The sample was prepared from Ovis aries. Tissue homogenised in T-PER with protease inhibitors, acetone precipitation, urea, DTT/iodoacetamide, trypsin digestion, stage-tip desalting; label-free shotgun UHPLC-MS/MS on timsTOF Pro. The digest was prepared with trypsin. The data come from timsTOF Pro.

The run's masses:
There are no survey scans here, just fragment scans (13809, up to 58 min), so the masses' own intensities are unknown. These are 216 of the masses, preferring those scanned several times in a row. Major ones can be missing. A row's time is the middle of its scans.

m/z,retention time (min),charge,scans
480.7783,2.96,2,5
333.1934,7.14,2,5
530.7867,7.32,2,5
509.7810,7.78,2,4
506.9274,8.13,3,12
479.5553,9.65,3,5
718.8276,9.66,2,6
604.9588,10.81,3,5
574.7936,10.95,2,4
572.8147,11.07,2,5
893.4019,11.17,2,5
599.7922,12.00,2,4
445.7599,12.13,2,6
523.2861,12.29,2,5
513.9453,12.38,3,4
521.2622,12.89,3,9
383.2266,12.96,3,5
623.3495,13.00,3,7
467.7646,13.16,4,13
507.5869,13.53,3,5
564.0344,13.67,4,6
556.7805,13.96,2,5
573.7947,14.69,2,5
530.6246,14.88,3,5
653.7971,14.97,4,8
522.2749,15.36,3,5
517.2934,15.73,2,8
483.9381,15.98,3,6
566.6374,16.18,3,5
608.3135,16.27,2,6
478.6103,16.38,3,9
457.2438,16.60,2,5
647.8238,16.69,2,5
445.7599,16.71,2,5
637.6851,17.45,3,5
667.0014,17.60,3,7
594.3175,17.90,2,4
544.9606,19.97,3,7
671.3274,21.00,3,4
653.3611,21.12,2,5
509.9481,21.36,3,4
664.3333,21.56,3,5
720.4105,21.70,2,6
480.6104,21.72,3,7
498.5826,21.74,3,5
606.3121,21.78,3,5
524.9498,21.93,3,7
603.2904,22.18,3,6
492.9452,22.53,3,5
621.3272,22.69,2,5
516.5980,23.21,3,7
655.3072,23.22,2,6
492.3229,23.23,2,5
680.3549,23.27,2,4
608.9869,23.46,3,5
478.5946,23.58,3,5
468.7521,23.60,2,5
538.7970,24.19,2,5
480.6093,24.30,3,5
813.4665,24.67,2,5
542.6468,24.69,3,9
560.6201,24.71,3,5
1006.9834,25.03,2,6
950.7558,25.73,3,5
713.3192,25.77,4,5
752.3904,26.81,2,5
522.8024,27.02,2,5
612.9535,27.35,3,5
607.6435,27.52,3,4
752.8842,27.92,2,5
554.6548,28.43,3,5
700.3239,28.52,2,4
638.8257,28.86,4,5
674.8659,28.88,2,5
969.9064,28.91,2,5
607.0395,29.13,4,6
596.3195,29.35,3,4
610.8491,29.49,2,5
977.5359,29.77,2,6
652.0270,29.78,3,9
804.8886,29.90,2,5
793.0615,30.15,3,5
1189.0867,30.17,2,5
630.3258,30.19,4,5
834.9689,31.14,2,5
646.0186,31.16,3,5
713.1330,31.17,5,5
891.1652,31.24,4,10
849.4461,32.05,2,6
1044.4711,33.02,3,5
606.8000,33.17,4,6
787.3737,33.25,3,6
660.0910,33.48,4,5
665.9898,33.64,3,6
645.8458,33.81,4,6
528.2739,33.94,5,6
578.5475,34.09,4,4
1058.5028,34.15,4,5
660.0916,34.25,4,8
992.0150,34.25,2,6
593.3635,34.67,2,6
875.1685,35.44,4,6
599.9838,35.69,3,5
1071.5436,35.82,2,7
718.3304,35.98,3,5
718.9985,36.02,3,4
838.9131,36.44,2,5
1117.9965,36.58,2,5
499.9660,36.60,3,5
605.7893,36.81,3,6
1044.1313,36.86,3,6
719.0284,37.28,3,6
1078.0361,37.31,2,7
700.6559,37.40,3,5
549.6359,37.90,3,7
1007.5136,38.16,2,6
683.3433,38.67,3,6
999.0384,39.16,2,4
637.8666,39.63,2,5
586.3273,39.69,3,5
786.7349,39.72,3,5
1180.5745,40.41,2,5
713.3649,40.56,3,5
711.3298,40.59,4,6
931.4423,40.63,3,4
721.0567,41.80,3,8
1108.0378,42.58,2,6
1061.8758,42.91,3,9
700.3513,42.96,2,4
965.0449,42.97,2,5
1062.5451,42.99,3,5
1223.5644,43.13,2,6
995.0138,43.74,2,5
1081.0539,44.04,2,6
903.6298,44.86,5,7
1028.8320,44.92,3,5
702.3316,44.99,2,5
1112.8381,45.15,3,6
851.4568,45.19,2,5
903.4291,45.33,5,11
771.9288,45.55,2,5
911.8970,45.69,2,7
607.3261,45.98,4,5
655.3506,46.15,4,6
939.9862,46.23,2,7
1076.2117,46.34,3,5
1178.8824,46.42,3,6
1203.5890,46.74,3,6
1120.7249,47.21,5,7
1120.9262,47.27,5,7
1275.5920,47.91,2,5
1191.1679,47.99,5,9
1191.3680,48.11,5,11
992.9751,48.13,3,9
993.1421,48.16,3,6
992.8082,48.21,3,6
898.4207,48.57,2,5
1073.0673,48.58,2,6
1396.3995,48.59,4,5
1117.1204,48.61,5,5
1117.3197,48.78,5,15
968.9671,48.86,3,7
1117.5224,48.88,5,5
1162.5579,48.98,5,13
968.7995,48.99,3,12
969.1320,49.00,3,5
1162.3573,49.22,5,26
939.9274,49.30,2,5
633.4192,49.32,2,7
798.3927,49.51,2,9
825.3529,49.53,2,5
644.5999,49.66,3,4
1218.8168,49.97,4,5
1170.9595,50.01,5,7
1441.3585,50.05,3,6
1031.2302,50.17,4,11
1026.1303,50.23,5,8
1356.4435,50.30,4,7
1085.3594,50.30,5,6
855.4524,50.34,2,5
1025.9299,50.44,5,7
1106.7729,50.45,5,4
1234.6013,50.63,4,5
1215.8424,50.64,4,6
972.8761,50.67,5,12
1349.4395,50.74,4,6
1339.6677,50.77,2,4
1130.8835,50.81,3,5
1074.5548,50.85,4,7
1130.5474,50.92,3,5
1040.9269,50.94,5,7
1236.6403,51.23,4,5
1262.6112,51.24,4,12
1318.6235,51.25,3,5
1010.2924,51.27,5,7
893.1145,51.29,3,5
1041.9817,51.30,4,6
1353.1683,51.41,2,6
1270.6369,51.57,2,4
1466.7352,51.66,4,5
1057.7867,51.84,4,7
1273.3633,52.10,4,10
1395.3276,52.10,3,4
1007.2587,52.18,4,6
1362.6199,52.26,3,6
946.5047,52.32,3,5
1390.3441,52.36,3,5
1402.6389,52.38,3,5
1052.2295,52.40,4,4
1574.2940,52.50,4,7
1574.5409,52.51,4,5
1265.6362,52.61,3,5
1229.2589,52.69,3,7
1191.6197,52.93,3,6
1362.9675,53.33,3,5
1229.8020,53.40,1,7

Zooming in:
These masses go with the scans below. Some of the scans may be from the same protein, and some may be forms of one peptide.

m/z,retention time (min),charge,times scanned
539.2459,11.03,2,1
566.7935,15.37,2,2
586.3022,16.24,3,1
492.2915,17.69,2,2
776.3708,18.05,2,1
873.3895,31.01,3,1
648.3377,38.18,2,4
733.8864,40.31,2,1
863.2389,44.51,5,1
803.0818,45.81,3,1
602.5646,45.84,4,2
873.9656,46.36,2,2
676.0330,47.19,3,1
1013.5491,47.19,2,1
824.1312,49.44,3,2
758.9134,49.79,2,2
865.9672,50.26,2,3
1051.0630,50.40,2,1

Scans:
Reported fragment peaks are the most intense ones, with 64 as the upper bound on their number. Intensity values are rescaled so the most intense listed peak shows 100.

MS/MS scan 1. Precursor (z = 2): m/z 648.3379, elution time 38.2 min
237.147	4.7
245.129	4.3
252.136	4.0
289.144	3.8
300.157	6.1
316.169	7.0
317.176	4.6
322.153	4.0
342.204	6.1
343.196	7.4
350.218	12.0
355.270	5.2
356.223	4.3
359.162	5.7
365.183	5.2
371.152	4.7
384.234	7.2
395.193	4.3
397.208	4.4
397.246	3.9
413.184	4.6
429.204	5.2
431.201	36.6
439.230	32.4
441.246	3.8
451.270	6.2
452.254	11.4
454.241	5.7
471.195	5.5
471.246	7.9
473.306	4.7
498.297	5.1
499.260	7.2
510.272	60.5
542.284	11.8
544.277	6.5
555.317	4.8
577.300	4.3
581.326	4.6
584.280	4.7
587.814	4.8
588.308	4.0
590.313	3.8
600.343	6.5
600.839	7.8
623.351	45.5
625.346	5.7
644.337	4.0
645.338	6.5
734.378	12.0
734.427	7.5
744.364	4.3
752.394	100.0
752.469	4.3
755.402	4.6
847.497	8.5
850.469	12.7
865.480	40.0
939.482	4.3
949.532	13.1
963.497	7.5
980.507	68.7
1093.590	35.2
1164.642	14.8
Possible identities:
1. MALDIEIATYR | near certain, 99%
Peak labels:
300.157  int(ALD)
316.169  b3
342.204  int(LDI)
413.184  b4-H2O
439.230  y3
471.246  int(LDIE)
510.272  y4
544.277  b5
623.351  y5
734.378  y6-H2O
752.394  y6
865.480  y7
980.507  y8
1093.590  y9

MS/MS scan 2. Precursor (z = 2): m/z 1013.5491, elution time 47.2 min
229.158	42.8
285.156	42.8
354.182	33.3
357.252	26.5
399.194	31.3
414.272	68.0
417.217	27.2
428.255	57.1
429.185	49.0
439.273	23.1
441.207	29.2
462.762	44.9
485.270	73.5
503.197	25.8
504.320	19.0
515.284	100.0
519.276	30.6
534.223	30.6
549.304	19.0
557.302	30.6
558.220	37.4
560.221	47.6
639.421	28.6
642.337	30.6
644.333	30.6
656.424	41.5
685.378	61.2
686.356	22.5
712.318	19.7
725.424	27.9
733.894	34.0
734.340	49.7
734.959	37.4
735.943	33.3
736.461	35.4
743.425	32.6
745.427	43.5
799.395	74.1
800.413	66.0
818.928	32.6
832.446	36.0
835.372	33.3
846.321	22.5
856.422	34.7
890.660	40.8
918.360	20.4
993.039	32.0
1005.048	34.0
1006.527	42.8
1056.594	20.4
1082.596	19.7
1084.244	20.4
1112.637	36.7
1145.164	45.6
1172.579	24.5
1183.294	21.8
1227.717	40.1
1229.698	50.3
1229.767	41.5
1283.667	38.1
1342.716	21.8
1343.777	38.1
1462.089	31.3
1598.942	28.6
Possible identities:
1. C[Pyro-carbamidomethyl]TLAEKLGGSAVISLEGKPL | long shot, 35%
2. something unlisted | likely, 65%
Peak labels:
229.158  y2
357.252  y3
414.272  y4
429.185  b4
558.220  b5
642.337  b13++
725.424  y7-H2O
733.894  b15-NH3++
743.425  y7
799.395  b7
856.422  b8
1005.048  prec-NH3++
1227.717  y13
1283.667  b13

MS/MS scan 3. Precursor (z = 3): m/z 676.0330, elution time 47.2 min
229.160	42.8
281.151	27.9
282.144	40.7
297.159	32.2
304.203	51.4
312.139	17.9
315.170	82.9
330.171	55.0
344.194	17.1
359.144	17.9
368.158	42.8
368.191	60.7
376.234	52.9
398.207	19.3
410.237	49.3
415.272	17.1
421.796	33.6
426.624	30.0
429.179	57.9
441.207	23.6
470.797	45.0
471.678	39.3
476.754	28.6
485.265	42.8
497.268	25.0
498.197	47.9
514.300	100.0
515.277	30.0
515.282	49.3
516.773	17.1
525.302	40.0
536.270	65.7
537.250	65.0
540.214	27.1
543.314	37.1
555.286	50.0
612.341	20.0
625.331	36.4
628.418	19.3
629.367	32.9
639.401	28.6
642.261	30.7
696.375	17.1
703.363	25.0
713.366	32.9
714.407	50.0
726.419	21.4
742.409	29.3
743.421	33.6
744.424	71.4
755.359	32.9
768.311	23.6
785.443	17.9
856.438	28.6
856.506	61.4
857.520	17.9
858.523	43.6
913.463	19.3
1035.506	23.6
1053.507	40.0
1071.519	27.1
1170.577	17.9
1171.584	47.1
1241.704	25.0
Possible identities:
1. C[Pyro-carbamidomethyl]TLAEKLGGSAVISLEGKPL | long shot, 35%
2. something unlisted | likely, 65%
Peak labels:
429.179  b4
525.302  y5-H2O
536.270  b11++
540.214  b5-H2O
543.314  y5
726.419  y15-NH3++
742.409  b15++
743.421  y7
856.438  b8
856.506  y8
913.463  b9
1053.507  b11-H2O
1071.519  b11
1170.577  b12

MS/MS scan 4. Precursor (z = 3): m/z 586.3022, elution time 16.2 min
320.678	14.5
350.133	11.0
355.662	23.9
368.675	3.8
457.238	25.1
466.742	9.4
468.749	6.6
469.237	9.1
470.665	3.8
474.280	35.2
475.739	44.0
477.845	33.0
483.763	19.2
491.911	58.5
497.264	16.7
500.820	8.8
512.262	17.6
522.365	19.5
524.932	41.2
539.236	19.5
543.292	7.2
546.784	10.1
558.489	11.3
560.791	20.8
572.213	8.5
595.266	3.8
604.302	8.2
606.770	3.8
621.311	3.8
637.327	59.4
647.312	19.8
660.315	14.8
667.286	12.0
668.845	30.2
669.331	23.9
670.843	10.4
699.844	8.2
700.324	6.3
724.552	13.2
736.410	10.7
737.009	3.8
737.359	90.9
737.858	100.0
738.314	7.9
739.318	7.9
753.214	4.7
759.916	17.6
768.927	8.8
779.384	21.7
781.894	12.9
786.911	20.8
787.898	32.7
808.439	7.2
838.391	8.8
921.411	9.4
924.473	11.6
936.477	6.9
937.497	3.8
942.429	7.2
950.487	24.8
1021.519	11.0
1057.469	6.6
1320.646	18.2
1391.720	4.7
Possible identities:
1. ALVHERDEAVYGELR | near certain, 99%
Peak labels:
350.133  int(YGE)
457.238  y4-NH3
466.742  b8-H2O++
468.749  y8++
475.739  b8++
491.911  y12+++
524.932  y13+++
560.791  b10++
604.302  y10++
637.327  y5
660.315  y11-NH3++
670.843  b12++
736.410  y6
737.359  y12++
737.858  y12++ M+1
936.477  y8
950.487  b8
1021.519  b9

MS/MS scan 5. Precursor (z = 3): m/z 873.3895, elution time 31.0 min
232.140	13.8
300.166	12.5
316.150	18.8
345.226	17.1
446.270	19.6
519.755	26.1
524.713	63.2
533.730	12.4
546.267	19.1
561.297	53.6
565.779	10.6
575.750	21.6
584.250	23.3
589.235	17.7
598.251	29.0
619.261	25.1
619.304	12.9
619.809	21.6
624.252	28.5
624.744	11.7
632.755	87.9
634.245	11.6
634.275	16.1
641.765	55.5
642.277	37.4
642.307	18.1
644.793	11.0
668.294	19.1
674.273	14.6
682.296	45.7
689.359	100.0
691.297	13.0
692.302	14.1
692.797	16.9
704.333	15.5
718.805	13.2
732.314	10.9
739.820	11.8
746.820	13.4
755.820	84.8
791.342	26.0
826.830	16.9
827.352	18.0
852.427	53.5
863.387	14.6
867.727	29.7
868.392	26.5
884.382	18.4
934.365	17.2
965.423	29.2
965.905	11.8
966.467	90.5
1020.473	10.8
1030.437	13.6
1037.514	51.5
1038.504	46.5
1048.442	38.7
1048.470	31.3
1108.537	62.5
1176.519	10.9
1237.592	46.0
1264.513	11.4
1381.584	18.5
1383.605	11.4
Possible identities:
1. QMREMEENFSVEAANYQDTIGR | near certain, 99%
Peak labels:
232.140  y2
316.150  int(SVE)
345.226  y3
446.270  y4
524.713  b8++
546.267  y10-NH3++
561.297  y5
589.235  b9-H2O++
598.251  b9++
619.304  y11++
632.755  b10-H2O++
641.765  b10++
682.296  b11-H2O++
689.359  y6
691.297  b11++
746.820  b12-H2O++
755.820  b12++
791.342  b13++
852.427  y7
867.727  prec-NH3+++
934.365  b7
965.423  b16++
966.467  y8
1020.473  y9-NH3
1037.514  y9
1108.537  y10
1237.592  y11
1264.513  b10-H2O
1381.584  b11

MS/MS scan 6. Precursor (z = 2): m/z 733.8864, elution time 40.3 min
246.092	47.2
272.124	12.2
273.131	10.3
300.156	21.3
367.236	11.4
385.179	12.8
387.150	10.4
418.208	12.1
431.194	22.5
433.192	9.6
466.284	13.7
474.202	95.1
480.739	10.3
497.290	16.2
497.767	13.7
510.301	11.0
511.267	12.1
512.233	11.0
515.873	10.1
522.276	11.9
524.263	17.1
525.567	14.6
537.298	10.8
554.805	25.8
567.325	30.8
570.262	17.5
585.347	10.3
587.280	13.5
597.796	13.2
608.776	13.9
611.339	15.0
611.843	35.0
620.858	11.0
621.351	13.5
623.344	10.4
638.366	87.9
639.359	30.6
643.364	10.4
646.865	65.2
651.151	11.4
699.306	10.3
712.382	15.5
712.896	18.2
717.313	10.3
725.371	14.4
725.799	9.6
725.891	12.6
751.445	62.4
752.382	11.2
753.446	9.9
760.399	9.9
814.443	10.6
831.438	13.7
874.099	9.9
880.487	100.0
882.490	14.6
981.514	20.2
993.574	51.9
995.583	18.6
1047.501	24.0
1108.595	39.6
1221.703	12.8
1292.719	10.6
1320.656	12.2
Possible identities:
1. [Carbamyl]-MALDIEIATYRK | very likely, 90%
Peak labels:
246.092  b2
300.156  int(ALD)
466.284  y3
474.202  b4
497.290  y8++
554.805  y9++
567.325  y4
587.280  b5
611.339  y10++
638.366  y5
646.865  y11++
725.371  prec-NH3++
751.445  y6
880.487  y7
993.574  y8
1108.595  y9
1292.719  y11
1320.656  b11

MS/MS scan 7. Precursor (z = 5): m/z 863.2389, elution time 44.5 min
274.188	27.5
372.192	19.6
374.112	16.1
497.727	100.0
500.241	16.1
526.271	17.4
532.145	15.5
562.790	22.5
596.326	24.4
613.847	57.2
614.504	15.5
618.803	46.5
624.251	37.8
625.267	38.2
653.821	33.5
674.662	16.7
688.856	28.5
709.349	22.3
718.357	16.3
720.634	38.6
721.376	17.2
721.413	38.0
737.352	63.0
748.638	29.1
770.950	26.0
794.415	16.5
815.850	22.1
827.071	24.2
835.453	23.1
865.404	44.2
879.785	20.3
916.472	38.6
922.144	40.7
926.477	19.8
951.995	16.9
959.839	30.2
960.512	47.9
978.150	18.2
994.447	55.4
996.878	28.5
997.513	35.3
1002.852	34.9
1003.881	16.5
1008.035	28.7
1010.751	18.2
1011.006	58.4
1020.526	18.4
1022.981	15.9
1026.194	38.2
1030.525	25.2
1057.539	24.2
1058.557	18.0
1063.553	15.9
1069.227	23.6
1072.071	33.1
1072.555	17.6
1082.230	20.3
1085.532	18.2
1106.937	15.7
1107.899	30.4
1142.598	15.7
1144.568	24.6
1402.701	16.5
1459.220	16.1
Possible identities:
1. LHDEEIQELQAQIQEQHVQIDMDVSKPDLTAALRDVR at M+1 | toss-up, 45%
2. LHDEEIQELQAQIQ[Deamidated]EQHVQIDMDVSKPDLTAALRDVR | long shot, 10%
3. LHDEEIQELQAQIQEQ[Deamidated]HVQIDMDVSKPDLTAALRDVR | long shot, 10%
4. LHDEEIQELQAQ[Deamidated]IQEQHVQIDMDVSKPDLTAALRDVR | long shot, 10%
5. something unlisted | long shot, 25%
Peak labels under the best match:
274.188  y2
372.192  y3-NH3
497.727  b8++
596.326  y16+++
613.847  y11++
624.251  b5
653.821  b11++
709.349  a6
721.413  y13++
737.352  b6
770.950  y14++
865.404  b7
922.144  y24+++
959.839  y25+++
994.447  b8
1008.035  y18++
1026.194  y27+++
1063.553  y19-NH3++
1072.071  y19++

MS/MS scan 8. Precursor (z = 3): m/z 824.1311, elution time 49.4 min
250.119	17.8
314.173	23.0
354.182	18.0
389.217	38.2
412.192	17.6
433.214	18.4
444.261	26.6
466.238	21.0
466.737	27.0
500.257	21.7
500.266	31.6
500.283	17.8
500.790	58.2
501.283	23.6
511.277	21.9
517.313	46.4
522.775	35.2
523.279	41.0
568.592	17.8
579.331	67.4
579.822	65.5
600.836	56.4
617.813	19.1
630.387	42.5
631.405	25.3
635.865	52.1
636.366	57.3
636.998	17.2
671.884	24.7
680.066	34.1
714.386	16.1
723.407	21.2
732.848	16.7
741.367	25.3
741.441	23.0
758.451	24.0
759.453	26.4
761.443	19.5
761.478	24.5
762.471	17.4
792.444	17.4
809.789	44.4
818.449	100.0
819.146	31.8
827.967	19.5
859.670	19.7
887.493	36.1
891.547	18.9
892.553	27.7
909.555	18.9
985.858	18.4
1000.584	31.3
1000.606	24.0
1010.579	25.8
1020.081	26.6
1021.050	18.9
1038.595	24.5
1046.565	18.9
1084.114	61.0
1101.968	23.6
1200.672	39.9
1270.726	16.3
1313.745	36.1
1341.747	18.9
Possible identities:
1. [Carbamyl]-FLEQQNKILLAELEQLKGQGK | likely, 65%
2. something unlisted | long shot, 35%
Peak labels:
314.173  int(LAE)
389.217  y4
433.214  b3
444.261  y8++
466.238  b7++
500.283  y5-NH3
500.790  y9++
517.313  y5
522.775  b8++
523.279  b8++ M+1
579.331  b9++
600.836  y11++
630.387  y6
635.865  b10++
636.366  b10++ M+1
680.066  y18+++
741.441  y7-NH3
758.451  y7
761.443  y14-H2O++
792.444  b13++
818.449  prec-NH3+++
887.493  y8
891.547  y16++
1000.584  y9
1010.579  y18-H2O++
1084.114  y19++
1200.672  y11
1270.726  b10
1313.745  y12
1341.747  b11

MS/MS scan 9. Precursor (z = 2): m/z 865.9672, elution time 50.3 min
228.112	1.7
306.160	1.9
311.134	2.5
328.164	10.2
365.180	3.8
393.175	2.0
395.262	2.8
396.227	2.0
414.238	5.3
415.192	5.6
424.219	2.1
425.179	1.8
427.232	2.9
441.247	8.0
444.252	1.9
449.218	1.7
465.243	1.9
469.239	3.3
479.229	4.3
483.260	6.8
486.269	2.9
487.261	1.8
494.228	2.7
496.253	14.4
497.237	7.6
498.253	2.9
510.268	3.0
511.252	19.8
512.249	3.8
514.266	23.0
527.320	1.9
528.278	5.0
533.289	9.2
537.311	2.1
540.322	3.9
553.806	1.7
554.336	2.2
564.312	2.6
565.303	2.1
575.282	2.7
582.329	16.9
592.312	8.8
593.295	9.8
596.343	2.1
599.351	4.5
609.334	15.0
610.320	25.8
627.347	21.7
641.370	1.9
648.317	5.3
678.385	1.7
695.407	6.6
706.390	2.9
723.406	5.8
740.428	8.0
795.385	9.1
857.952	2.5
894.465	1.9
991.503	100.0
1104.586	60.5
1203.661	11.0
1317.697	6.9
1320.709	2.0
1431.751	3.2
Possible identities:
1. ISVNNVLPVFDNLMR | near certain, 99%
Peak labels:
306.160  y2
328.164  int(VNN)
396.227  b4-H2O
414.238  b4
415.192  int(SVNN)
427.232  int(VNNV)
441.247  int(NNVL)
496.253  y8++
510.268  b5-H2O
511.252  b5-NH3
528.278  b5
533.289  y4
599.351  a6
609.334  b6-H2O
610.320  b6-NH3
627.347  b6
648.317  y5
723.406  b7-NH3
740.428  b7
795.385  y6
894.465  y7
991.503  y8
1104.586  y9
1203.661  y10
1317.697  y11
1431.751  y12

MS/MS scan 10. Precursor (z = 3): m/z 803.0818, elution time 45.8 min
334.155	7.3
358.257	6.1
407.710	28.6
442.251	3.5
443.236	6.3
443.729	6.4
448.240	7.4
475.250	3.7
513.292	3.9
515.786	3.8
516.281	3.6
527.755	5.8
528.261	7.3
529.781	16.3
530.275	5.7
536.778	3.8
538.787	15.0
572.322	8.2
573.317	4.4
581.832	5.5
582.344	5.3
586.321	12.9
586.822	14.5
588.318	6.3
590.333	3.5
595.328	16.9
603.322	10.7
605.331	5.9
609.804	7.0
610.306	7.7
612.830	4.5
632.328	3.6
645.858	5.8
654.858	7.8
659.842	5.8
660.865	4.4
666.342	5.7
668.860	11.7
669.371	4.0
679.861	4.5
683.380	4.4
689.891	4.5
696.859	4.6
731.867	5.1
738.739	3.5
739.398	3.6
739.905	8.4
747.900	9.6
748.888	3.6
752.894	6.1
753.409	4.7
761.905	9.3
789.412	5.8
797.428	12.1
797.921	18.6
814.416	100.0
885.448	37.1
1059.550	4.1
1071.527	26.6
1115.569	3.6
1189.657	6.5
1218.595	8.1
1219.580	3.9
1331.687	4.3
Possible identities:
1. ESKKEDLVFIFWAPEC[Carbamidomethyl]APLK | very likely, 90%
Peak labels:
334.155  int(FW)
407.710  y7++
443.236  y8++
527.755  y9-NH3++
528.261  y9-NH3++ M+1
529.781  b9-H2O++
530.275  b9-NH3++
538.787  b9++
586.321  b10-H2O++
586.822  b10-NH3++
588.318  y5
595.328  b10++
609.804  y10++
610.306  y10++ M+1
666.342  y11++
668.860  b11++
752.894  b12-H2O++
761.905  b12++
789.412  y13++
797.428  b13++
814.416  y7
885.448  y8
1059.550  b9-NH3
1071.527  y9
1189.657  b10
1218.595  y10
1331.687  y11

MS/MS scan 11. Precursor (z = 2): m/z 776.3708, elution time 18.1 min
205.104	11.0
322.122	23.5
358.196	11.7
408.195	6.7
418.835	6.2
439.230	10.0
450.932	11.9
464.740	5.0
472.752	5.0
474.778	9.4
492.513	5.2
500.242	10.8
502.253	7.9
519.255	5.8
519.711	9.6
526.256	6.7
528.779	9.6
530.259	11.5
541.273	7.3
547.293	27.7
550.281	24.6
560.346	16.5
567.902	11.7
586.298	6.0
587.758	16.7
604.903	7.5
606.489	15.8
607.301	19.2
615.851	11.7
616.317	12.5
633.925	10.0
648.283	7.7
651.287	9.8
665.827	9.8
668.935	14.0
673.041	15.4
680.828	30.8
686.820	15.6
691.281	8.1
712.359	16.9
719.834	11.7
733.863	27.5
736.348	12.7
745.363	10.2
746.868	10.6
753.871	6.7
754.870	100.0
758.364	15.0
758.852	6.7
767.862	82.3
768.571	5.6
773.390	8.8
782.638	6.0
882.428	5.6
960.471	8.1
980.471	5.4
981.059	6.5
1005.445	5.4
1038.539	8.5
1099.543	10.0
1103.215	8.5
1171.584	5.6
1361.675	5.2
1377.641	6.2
Possible identities:
1. [Carbamyl]-MFGGPGTASRPSSTR | long shot, 35%
2. something unlisted | likely, 65%
Peak labels:
322.122  b2
472.752  y9-H2O++
530.259  y5-NH3
547.293  y5
550.281  y11-NH3++
607.301  y13-NH3++
680.828  y14-NH3++
691.281  b7
767.862  prec-NH3++
773.390  y7-NH3
1005.445  b10
1099.543  y11-NH3
1377.641  b14

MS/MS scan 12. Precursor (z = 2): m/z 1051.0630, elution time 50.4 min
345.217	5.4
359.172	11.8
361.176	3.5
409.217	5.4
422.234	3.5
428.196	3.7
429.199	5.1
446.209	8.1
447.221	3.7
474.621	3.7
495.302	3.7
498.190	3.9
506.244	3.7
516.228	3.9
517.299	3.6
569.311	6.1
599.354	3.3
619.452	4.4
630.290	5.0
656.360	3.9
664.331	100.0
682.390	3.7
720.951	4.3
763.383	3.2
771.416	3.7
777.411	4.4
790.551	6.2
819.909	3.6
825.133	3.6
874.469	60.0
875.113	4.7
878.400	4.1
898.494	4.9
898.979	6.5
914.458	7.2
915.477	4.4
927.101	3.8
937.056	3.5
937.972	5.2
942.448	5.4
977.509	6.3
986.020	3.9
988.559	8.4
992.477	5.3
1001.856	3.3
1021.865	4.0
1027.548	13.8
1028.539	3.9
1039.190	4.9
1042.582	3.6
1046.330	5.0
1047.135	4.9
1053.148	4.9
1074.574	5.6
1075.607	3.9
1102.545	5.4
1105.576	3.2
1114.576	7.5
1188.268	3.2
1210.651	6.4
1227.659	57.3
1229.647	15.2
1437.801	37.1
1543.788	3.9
Possible identities:
1. LLEGEESRISLPLPNFSSL | very likely, 90%
Peak labels:
359.172  int(PNF)
429.199  int(LEGE)
569.311  int(PLPNF)
664.331  y6
771.416  y14-H2O++
777.411  y7
874.469  y8
898.494  b16++
914.458  b8
937.972  y17++
986.020  y18-NH3++
1027.548  b9
1074.574  y10
1114.576  b10
1210.651  b11-NH3
1227.659  b11
1437.801  b13

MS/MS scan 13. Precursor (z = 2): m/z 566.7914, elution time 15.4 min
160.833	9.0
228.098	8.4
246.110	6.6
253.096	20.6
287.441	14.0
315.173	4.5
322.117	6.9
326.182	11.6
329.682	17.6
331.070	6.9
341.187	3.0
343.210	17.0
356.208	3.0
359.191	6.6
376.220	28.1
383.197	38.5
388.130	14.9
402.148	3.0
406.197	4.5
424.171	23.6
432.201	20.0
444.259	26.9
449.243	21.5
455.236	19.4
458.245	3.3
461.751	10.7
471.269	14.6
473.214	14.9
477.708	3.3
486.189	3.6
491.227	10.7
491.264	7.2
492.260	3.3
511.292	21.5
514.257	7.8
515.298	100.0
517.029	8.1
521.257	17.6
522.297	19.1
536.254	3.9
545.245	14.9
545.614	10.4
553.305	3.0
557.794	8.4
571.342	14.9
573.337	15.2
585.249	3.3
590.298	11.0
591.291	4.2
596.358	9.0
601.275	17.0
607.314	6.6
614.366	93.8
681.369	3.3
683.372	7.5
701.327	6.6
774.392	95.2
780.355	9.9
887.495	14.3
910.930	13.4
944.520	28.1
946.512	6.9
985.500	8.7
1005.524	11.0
Possible identities:
1. STGLC[Carbamidomethyl]VATPAR | near certain, 99%
Peak labels:
228.098  b3-H2O
246.110  b3
326.182  y3-NH3
341.187  b4-H2O
343.210  y3
359.191  b4
444.259  y4
515.298  y5
557.794  prec-H2O++
596.358  y6-H2O
614.366  y6
774.392  y7

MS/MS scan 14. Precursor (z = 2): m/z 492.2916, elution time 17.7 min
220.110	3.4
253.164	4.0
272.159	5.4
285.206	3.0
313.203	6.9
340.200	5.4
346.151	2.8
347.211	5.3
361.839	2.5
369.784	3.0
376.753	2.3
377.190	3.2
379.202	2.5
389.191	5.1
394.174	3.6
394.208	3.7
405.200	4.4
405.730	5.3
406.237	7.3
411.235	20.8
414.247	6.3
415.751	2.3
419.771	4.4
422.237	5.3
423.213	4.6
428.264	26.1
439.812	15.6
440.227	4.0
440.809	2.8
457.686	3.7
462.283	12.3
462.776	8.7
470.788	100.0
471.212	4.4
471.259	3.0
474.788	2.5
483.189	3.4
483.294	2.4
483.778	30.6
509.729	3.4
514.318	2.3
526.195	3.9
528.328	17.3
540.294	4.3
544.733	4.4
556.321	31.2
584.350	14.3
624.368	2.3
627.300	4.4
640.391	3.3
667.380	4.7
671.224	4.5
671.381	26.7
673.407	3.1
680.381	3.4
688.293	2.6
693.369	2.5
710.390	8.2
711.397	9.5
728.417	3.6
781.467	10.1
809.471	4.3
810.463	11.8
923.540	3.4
Possible identities:
1. [Carbamyl]-LRSGVPGVR | very likely, 85%
2. something unlisted | long shot, 15%
Peak labels:
285.206  a2
313.203  b2
405.730  y8-NH3++
411.235  y4-NH3
414.247  y8++
428.264  y4
440.227  b4-NH3
483.294  prec-H2O++
483.778  prec-NH3++
528.328  a5
556.321  b5
584.350  y6
671.381  y7
693.369  b7-NH3
710.390  b7
781.467  a8
809.471  b8
810.463  y8-NH3

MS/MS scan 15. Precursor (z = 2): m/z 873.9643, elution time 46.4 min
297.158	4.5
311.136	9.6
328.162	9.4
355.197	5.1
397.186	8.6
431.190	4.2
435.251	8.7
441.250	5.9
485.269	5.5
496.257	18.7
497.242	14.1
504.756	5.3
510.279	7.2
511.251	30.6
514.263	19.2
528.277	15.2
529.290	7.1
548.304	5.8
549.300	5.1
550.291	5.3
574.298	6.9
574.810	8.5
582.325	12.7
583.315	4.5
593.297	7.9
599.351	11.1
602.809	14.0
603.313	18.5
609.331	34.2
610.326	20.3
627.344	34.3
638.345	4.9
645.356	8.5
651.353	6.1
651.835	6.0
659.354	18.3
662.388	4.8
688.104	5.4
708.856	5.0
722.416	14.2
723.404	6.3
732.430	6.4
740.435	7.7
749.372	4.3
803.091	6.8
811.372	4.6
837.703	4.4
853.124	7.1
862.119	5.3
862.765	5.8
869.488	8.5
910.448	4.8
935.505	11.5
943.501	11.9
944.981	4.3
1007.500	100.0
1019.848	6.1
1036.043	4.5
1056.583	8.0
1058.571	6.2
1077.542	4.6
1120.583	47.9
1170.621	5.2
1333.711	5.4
Compared with scan 9, the neutral mass is about 15.99 Da heavier. The peaks in common include scan 9's b5, b6 and b7. Moved by the same mass: scan 9's y6 to 811.372, y7 to 910.448, y8 to 1007.500, y9 to 1120.583, y11 to 1333.711.
Possible identities:
1. ISVNNVLPVFDNLM[Oxidation]R | very likely, 90%
Peak labels:
328.162  int(VNN)
511.251  b5-NH3
528.277  b5
599.351  a6
609.331  b6-H2O
610.326  y10++
627.344  b6
722.416  b7-H2O
723.404  b7-NH3
740.435  b7
811.372  y6
910.448  y7
943.501  y8-CH4SO
1007.500  y8
1056.583  y9-CH4SO
1120.583  y9
1333.711  y11
Likely interfering peptide: VIHDHFGIVEGLMTTVHAITATQK, charge 3, m/z 873.46; its peaks: y5 548.304, y7 732.430, b6 749.372, y8 869.488

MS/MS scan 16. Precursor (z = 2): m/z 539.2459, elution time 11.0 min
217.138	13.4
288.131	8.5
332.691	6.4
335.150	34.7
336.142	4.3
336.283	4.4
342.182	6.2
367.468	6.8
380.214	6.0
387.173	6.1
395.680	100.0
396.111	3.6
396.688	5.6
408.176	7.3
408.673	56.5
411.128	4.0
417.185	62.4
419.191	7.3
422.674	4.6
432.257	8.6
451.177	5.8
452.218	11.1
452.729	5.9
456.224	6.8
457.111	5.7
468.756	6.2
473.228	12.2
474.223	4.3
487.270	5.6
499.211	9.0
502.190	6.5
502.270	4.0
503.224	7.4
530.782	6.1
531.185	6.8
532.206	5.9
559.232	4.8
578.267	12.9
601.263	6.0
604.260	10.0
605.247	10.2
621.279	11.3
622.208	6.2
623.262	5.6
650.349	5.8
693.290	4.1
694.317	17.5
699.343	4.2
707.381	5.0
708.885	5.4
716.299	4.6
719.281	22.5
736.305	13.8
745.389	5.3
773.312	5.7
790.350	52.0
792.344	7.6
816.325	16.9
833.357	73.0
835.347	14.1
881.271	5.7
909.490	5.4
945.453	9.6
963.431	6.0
Possible identities:
1. MLPDK[Carbamyl]DC[Carbamidomethyl]R | very likely, 85%
2. something unlisted | long shot, 15%
Peak labels:
217.138  a2
335.150  y2
342.182  b3
408.176  y6-H2O++
408.673  y6-NH3++
417.185  y6++
499.211  int(PDK[Carbamyl]D)
621.279  y4
719.281  y5-NH3
736.305  y5
816.325  y6-NH3
833.357  y6

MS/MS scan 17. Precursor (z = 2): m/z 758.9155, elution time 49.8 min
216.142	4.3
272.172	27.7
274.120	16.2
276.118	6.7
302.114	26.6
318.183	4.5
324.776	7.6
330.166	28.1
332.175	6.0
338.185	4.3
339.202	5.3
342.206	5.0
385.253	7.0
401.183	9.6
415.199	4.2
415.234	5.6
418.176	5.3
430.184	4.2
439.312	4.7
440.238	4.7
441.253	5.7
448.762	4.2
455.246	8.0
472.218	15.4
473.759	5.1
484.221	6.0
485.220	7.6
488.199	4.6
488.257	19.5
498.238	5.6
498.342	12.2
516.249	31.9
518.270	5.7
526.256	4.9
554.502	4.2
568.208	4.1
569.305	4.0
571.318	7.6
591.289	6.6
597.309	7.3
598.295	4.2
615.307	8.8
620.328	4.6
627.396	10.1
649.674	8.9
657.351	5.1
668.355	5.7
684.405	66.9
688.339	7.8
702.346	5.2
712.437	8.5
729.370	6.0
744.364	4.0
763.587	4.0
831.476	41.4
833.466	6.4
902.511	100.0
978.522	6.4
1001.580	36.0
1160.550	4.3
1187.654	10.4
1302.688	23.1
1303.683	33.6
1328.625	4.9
Possible identities:
1. TIDWVAFGEIIPR | near certain, 99%
Peak labels:
272.172  y2
274.120  int(DW-CO)
302.114  int(DW)
318.183  int(VAF)
330.166  b3
385.253  y3
401.183  int(DWV)
415.199  int(IDW)
472.218  int(DWVA)
498.238  b4-H2O
498.342  y4
516.249  b4
597.309  b5-H2O
615.307  b5
684.405  y6
831.476  y7
902.511  y8
1001.580  y9
1187.654  y10
1302.688  y11
1303.683  y11 M+1

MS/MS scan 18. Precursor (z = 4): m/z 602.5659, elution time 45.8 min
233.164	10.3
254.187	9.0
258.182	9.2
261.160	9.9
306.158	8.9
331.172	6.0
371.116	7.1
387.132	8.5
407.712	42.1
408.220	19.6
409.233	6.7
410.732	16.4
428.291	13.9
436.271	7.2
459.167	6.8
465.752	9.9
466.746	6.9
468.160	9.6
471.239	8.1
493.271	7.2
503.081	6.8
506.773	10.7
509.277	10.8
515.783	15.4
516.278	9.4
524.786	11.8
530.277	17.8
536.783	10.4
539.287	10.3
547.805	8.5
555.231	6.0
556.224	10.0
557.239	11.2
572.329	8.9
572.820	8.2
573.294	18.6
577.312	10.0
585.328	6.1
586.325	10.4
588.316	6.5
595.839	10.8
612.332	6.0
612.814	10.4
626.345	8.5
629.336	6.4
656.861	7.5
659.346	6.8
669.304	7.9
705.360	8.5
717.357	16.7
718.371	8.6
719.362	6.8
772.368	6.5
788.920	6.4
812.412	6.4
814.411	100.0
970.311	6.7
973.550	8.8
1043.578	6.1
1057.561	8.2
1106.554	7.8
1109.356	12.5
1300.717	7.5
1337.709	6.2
The same neutral mass as scan 10, in a different charge state and at about the same time. Recurring here: that scan's y5, y7 and y7++.
Possible identities:
1. ESKKEDLVFIFWAPEC[Carbamidomethyl]APLK | toss-up, 60%
2. something unlisted | toss-up, 40%
Peak labels:
387.132  int(PEC[Carbamidomethyl])
407.712  y7++
428.291  y4
530.277  b9-NH3++
586.325  b10-H2O++
588.316  y5
717.357  y6
812.412  b7-H2O
814.411  y7

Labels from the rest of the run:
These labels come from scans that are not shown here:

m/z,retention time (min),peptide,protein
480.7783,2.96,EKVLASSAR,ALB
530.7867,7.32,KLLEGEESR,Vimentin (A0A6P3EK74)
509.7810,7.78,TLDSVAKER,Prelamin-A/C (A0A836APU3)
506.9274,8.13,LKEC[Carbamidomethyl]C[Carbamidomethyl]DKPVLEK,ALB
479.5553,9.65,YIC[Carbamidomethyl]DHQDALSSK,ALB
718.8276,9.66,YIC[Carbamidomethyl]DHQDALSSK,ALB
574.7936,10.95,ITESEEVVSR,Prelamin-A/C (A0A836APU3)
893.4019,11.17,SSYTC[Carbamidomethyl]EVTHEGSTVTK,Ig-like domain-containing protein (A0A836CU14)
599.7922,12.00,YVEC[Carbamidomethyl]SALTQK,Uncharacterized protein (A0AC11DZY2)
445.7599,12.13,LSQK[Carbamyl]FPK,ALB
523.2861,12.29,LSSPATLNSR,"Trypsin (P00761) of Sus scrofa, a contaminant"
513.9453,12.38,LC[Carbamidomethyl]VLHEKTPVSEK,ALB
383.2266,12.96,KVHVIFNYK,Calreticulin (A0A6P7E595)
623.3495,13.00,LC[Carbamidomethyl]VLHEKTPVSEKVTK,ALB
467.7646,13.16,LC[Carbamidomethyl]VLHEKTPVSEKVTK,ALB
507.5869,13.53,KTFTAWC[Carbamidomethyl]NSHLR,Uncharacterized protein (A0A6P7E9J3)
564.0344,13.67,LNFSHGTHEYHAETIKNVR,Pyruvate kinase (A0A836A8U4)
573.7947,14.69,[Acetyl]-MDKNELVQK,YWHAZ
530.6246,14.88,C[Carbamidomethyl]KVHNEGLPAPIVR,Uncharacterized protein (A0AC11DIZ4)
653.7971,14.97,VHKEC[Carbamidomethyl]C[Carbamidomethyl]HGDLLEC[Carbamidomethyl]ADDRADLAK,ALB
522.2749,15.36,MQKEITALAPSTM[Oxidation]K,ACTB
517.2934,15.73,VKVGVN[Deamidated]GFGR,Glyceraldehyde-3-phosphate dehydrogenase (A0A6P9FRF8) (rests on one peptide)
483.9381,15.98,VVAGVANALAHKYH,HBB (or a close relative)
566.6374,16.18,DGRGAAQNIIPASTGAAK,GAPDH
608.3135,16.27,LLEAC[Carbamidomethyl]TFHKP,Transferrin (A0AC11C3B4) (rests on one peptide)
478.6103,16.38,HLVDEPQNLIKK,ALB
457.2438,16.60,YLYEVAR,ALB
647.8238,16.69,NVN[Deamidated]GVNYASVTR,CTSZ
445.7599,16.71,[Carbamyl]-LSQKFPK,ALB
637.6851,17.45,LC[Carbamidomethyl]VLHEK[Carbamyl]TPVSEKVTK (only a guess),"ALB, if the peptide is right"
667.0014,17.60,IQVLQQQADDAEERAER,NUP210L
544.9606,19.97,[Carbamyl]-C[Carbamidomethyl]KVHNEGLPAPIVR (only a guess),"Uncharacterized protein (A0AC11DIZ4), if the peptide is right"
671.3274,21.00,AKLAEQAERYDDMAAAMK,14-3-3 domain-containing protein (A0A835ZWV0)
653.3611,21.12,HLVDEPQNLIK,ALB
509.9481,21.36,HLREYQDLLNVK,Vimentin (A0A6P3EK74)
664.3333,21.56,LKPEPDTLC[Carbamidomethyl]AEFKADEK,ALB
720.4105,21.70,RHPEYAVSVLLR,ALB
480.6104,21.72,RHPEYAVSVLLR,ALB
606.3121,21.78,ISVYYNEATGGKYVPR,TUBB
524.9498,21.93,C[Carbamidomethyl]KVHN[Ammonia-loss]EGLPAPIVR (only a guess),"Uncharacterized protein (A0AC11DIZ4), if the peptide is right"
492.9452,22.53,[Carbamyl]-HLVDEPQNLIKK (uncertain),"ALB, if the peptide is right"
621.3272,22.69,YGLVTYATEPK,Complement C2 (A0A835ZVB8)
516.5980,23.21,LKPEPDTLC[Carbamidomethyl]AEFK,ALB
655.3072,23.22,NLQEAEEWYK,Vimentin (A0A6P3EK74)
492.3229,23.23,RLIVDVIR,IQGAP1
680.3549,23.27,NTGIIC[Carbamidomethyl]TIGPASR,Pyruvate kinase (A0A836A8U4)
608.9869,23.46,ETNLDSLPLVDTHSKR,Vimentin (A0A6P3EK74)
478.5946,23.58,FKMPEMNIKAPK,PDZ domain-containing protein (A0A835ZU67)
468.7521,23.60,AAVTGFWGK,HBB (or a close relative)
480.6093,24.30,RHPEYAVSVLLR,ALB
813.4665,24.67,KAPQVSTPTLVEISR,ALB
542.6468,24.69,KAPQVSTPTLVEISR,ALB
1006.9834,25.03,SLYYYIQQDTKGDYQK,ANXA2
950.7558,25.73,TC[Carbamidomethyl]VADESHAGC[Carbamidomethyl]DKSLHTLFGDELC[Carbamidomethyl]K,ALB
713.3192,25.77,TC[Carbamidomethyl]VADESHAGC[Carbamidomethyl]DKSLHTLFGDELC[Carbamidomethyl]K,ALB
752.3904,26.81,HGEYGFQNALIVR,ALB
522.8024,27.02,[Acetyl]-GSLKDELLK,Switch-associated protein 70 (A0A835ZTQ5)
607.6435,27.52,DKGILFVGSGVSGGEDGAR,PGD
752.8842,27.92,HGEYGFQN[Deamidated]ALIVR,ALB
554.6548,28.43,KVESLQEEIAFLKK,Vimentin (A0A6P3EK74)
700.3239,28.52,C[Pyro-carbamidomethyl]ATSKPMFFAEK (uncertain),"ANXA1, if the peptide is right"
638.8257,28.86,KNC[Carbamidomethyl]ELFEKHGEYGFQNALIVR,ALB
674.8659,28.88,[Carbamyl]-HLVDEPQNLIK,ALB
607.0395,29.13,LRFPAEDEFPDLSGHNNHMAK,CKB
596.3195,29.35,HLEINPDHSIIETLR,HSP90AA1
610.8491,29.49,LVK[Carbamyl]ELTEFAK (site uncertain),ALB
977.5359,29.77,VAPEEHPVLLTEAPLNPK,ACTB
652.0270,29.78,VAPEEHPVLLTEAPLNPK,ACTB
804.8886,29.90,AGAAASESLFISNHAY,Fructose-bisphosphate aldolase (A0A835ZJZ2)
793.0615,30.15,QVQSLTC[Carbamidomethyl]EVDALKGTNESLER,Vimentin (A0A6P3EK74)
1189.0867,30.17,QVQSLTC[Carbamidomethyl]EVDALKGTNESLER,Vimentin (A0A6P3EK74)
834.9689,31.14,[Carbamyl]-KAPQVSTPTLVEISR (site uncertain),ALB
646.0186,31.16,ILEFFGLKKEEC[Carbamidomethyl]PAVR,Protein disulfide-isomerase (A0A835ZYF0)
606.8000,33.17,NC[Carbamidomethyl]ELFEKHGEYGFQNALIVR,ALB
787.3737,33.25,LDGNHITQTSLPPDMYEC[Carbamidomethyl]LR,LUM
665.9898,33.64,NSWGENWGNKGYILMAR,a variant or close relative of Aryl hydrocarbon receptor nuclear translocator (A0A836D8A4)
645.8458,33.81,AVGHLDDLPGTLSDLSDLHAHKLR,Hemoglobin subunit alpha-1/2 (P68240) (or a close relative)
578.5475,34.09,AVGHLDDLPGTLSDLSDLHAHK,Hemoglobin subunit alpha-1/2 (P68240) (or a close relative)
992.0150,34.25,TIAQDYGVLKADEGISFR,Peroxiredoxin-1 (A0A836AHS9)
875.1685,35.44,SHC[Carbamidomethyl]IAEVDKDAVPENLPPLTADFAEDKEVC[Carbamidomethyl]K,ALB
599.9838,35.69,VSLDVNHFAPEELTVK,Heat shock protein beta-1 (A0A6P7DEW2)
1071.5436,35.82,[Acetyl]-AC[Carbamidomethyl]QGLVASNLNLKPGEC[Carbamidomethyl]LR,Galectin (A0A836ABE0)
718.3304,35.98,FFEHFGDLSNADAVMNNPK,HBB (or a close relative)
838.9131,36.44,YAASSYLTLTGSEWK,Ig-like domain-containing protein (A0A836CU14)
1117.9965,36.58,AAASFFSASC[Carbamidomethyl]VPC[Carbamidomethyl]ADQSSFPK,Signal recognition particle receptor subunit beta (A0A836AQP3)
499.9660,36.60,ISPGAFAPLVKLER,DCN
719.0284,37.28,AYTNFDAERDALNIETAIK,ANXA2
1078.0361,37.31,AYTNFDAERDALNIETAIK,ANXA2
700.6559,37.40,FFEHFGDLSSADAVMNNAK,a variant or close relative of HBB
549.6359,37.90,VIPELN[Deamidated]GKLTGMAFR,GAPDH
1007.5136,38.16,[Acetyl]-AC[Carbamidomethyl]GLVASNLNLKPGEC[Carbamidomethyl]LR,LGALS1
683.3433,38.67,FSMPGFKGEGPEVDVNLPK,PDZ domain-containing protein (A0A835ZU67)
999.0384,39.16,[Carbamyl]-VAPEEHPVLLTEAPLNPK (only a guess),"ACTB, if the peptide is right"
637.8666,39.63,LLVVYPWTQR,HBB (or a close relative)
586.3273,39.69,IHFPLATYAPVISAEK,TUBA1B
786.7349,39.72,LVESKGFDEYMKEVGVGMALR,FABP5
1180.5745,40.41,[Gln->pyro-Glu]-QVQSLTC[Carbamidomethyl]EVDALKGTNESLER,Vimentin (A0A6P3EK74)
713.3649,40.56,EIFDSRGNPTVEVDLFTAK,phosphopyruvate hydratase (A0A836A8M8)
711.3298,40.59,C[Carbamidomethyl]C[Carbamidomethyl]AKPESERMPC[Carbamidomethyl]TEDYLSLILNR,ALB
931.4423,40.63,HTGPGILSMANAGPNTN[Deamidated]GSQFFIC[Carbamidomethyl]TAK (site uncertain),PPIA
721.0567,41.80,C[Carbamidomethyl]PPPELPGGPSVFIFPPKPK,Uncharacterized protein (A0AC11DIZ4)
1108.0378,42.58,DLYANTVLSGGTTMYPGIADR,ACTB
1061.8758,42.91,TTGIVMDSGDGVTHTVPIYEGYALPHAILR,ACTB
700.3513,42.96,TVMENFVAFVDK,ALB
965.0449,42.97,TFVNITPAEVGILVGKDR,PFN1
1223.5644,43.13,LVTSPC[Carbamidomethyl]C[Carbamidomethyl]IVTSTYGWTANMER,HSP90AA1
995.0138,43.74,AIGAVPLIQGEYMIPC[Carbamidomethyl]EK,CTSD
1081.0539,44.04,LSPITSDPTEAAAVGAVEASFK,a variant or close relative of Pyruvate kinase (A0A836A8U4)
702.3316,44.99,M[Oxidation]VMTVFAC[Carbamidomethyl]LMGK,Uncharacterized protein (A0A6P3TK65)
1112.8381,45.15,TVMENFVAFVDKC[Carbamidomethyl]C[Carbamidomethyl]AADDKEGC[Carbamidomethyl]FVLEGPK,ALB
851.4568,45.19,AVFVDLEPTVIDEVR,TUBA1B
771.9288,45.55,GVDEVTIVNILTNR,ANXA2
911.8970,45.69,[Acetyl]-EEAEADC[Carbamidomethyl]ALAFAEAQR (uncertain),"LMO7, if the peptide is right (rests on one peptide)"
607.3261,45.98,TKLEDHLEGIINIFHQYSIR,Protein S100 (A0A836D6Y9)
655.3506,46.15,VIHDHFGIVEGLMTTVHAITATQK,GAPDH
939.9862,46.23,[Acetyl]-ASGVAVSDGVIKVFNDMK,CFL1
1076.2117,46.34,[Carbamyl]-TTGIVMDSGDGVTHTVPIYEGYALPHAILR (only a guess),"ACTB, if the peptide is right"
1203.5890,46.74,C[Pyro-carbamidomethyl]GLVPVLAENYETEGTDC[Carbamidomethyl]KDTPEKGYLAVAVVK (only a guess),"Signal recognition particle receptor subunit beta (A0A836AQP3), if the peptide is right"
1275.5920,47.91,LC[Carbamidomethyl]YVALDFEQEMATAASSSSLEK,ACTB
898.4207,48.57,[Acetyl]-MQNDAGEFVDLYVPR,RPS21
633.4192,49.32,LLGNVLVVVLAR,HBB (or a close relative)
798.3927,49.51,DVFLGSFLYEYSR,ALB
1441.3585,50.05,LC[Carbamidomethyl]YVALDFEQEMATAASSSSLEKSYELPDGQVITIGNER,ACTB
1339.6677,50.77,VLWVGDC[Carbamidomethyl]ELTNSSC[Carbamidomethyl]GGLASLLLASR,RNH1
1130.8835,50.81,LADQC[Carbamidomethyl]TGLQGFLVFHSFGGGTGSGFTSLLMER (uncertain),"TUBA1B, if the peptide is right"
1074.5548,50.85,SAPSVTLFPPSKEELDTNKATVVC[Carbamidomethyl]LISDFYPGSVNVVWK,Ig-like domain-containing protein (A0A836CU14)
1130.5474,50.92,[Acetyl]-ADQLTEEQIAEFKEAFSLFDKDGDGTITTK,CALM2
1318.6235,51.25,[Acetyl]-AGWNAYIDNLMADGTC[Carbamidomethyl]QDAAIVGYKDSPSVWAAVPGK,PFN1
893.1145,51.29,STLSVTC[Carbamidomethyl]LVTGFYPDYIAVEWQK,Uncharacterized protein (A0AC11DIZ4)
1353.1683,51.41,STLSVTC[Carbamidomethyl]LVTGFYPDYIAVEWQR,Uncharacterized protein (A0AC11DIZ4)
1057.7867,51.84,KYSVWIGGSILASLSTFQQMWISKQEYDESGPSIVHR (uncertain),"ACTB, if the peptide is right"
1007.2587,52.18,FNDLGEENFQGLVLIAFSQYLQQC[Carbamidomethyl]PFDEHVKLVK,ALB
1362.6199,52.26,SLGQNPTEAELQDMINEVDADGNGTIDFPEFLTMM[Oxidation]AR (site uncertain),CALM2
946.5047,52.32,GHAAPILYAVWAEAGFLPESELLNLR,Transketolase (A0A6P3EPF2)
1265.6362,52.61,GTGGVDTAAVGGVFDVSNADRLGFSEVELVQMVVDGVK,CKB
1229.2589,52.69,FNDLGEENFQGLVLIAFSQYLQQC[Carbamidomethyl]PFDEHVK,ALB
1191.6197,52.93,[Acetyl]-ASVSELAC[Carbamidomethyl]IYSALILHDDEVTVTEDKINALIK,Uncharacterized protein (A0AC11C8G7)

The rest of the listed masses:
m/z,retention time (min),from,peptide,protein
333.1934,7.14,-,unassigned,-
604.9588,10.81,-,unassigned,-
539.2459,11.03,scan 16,MLPDK[Carbamyl]DC[Carbamidomethyl]R,CFL1
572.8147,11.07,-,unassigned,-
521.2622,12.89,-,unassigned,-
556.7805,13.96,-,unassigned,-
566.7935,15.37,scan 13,STGLC[Carbamidomethyl]VATPAR,C4a anaphylatoxin (A0A836CVH6)
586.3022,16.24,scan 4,ALVHERDEAVYGELR,PSME2
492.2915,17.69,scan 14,[Carbamyl]-LRSGVPGVR,Vimentin (A0A6P3EK74)
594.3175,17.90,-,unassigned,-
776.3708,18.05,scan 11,[Carbamyl]-MFGGPGTASRPSSTR (only a guess),"Vimentin (A0A6P3EK74), if the peptide is right"
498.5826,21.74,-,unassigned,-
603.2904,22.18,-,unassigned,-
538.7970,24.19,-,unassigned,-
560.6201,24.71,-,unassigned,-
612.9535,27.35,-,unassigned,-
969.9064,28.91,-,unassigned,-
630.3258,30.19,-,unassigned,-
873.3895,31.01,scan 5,QMREMEENFSVEAANYQDTIGR,Vimentin (A0A6P3EK74)
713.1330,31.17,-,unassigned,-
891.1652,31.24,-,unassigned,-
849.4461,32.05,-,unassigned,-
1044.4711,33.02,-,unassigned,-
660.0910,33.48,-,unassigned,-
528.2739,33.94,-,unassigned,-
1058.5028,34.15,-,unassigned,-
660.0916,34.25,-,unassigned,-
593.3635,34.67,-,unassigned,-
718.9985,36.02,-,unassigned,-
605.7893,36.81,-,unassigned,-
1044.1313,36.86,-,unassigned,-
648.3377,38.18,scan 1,MALDIEIATYR,Vimentin (A0A6P3EK74)
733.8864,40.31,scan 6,[Carbamyl]-MALDIEIATYRK,Vimentin (A0A6P3EK74)
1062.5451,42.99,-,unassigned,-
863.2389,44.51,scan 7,LHDEEIQELQAQIQEQHVQIDMDVSKPDLTAALRDVR at M+1 (only a guess),"Vimentin (A0A6P3EK74), if the peptide is right"
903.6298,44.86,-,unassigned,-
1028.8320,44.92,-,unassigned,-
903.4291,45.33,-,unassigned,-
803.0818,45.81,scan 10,ESKKEDLVFIFWAPEC[Carbamidomethyl]APLK,CFL1
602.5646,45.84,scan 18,ESKKEDLVFIFWAPEC[Carbamidomethyl]APLK (uncertain),"CFL1, if the peptide is right"
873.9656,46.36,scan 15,ISVNNVLPVFDNLM[Oxidation]R,CTSD
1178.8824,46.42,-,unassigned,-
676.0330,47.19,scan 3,C[Pyro-carbamidomethyl]TLAEKLGGSAVISLEGKPL (only a guess),"CFL1, if the peptide is right"
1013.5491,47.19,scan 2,C[Pyro-carbamidomethyl]TLAEKLGGSAVISLEGKPL (only a guess),"CFL1, if the peptide is right"
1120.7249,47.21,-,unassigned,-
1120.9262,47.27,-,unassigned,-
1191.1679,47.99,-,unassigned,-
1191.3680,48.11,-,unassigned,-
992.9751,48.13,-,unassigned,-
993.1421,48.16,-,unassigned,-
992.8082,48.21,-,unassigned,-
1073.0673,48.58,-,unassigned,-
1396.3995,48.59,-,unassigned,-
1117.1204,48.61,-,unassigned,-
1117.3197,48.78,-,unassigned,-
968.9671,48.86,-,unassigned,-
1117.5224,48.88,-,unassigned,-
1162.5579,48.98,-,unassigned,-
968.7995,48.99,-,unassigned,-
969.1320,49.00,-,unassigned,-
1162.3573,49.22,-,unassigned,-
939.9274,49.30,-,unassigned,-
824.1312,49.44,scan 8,[Carbamyl]-FLEQQNKILLAELEQLKGQGK (uncertain),"Vimentin (A0A6P3EK74), if the peptide is right"
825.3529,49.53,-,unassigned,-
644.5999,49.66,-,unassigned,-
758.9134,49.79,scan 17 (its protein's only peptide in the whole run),TIDWVAFGEIIPR,ATP5PD (rests on one peptide)
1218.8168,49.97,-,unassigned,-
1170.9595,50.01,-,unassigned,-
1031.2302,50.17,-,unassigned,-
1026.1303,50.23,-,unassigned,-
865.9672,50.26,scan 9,ISVNNVLPVFDNLMR,CTSD
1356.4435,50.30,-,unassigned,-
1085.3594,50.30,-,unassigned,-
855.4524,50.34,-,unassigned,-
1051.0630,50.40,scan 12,LLEGEESRISLPLPNFSSL,Vimentin (A0A6P3EK74)
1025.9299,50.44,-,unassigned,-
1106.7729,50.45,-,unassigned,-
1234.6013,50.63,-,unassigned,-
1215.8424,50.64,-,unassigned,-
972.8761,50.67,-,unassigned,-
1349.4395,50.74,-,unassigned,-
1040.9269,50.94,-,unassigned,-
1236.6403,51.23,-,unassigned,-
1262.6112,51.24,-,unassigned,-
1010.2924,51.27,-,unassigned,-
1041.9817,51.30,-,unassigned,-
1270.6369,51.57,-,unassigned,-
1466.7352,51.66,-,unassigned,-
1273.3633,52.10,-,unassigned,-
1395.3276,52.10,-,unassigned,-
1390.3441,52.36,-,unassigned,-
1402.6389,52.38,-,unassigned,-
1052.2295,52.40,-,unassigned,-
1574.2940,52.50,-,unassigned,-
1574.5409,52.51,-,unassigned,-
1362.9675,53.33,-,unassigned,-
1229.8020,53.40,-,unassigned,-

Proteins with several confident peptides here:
- Scans 1, 5, 6, 12 and 14: 5 peptides of Vimentin (JEQ12_004197, A0A6P3EK74). These scans cover residues 70-78, 343-364 and 391-421 of its 466 residues. Scans 7, 8 and 11 may belong here too.
- Scans 10 and 16: 2 peptides of Cofilin-1 (CFL1, Q6B7M7). These scans cover residues 74-81 and 93-112 of its 166 residues. Scans 2, 3 and 18 may belong here too.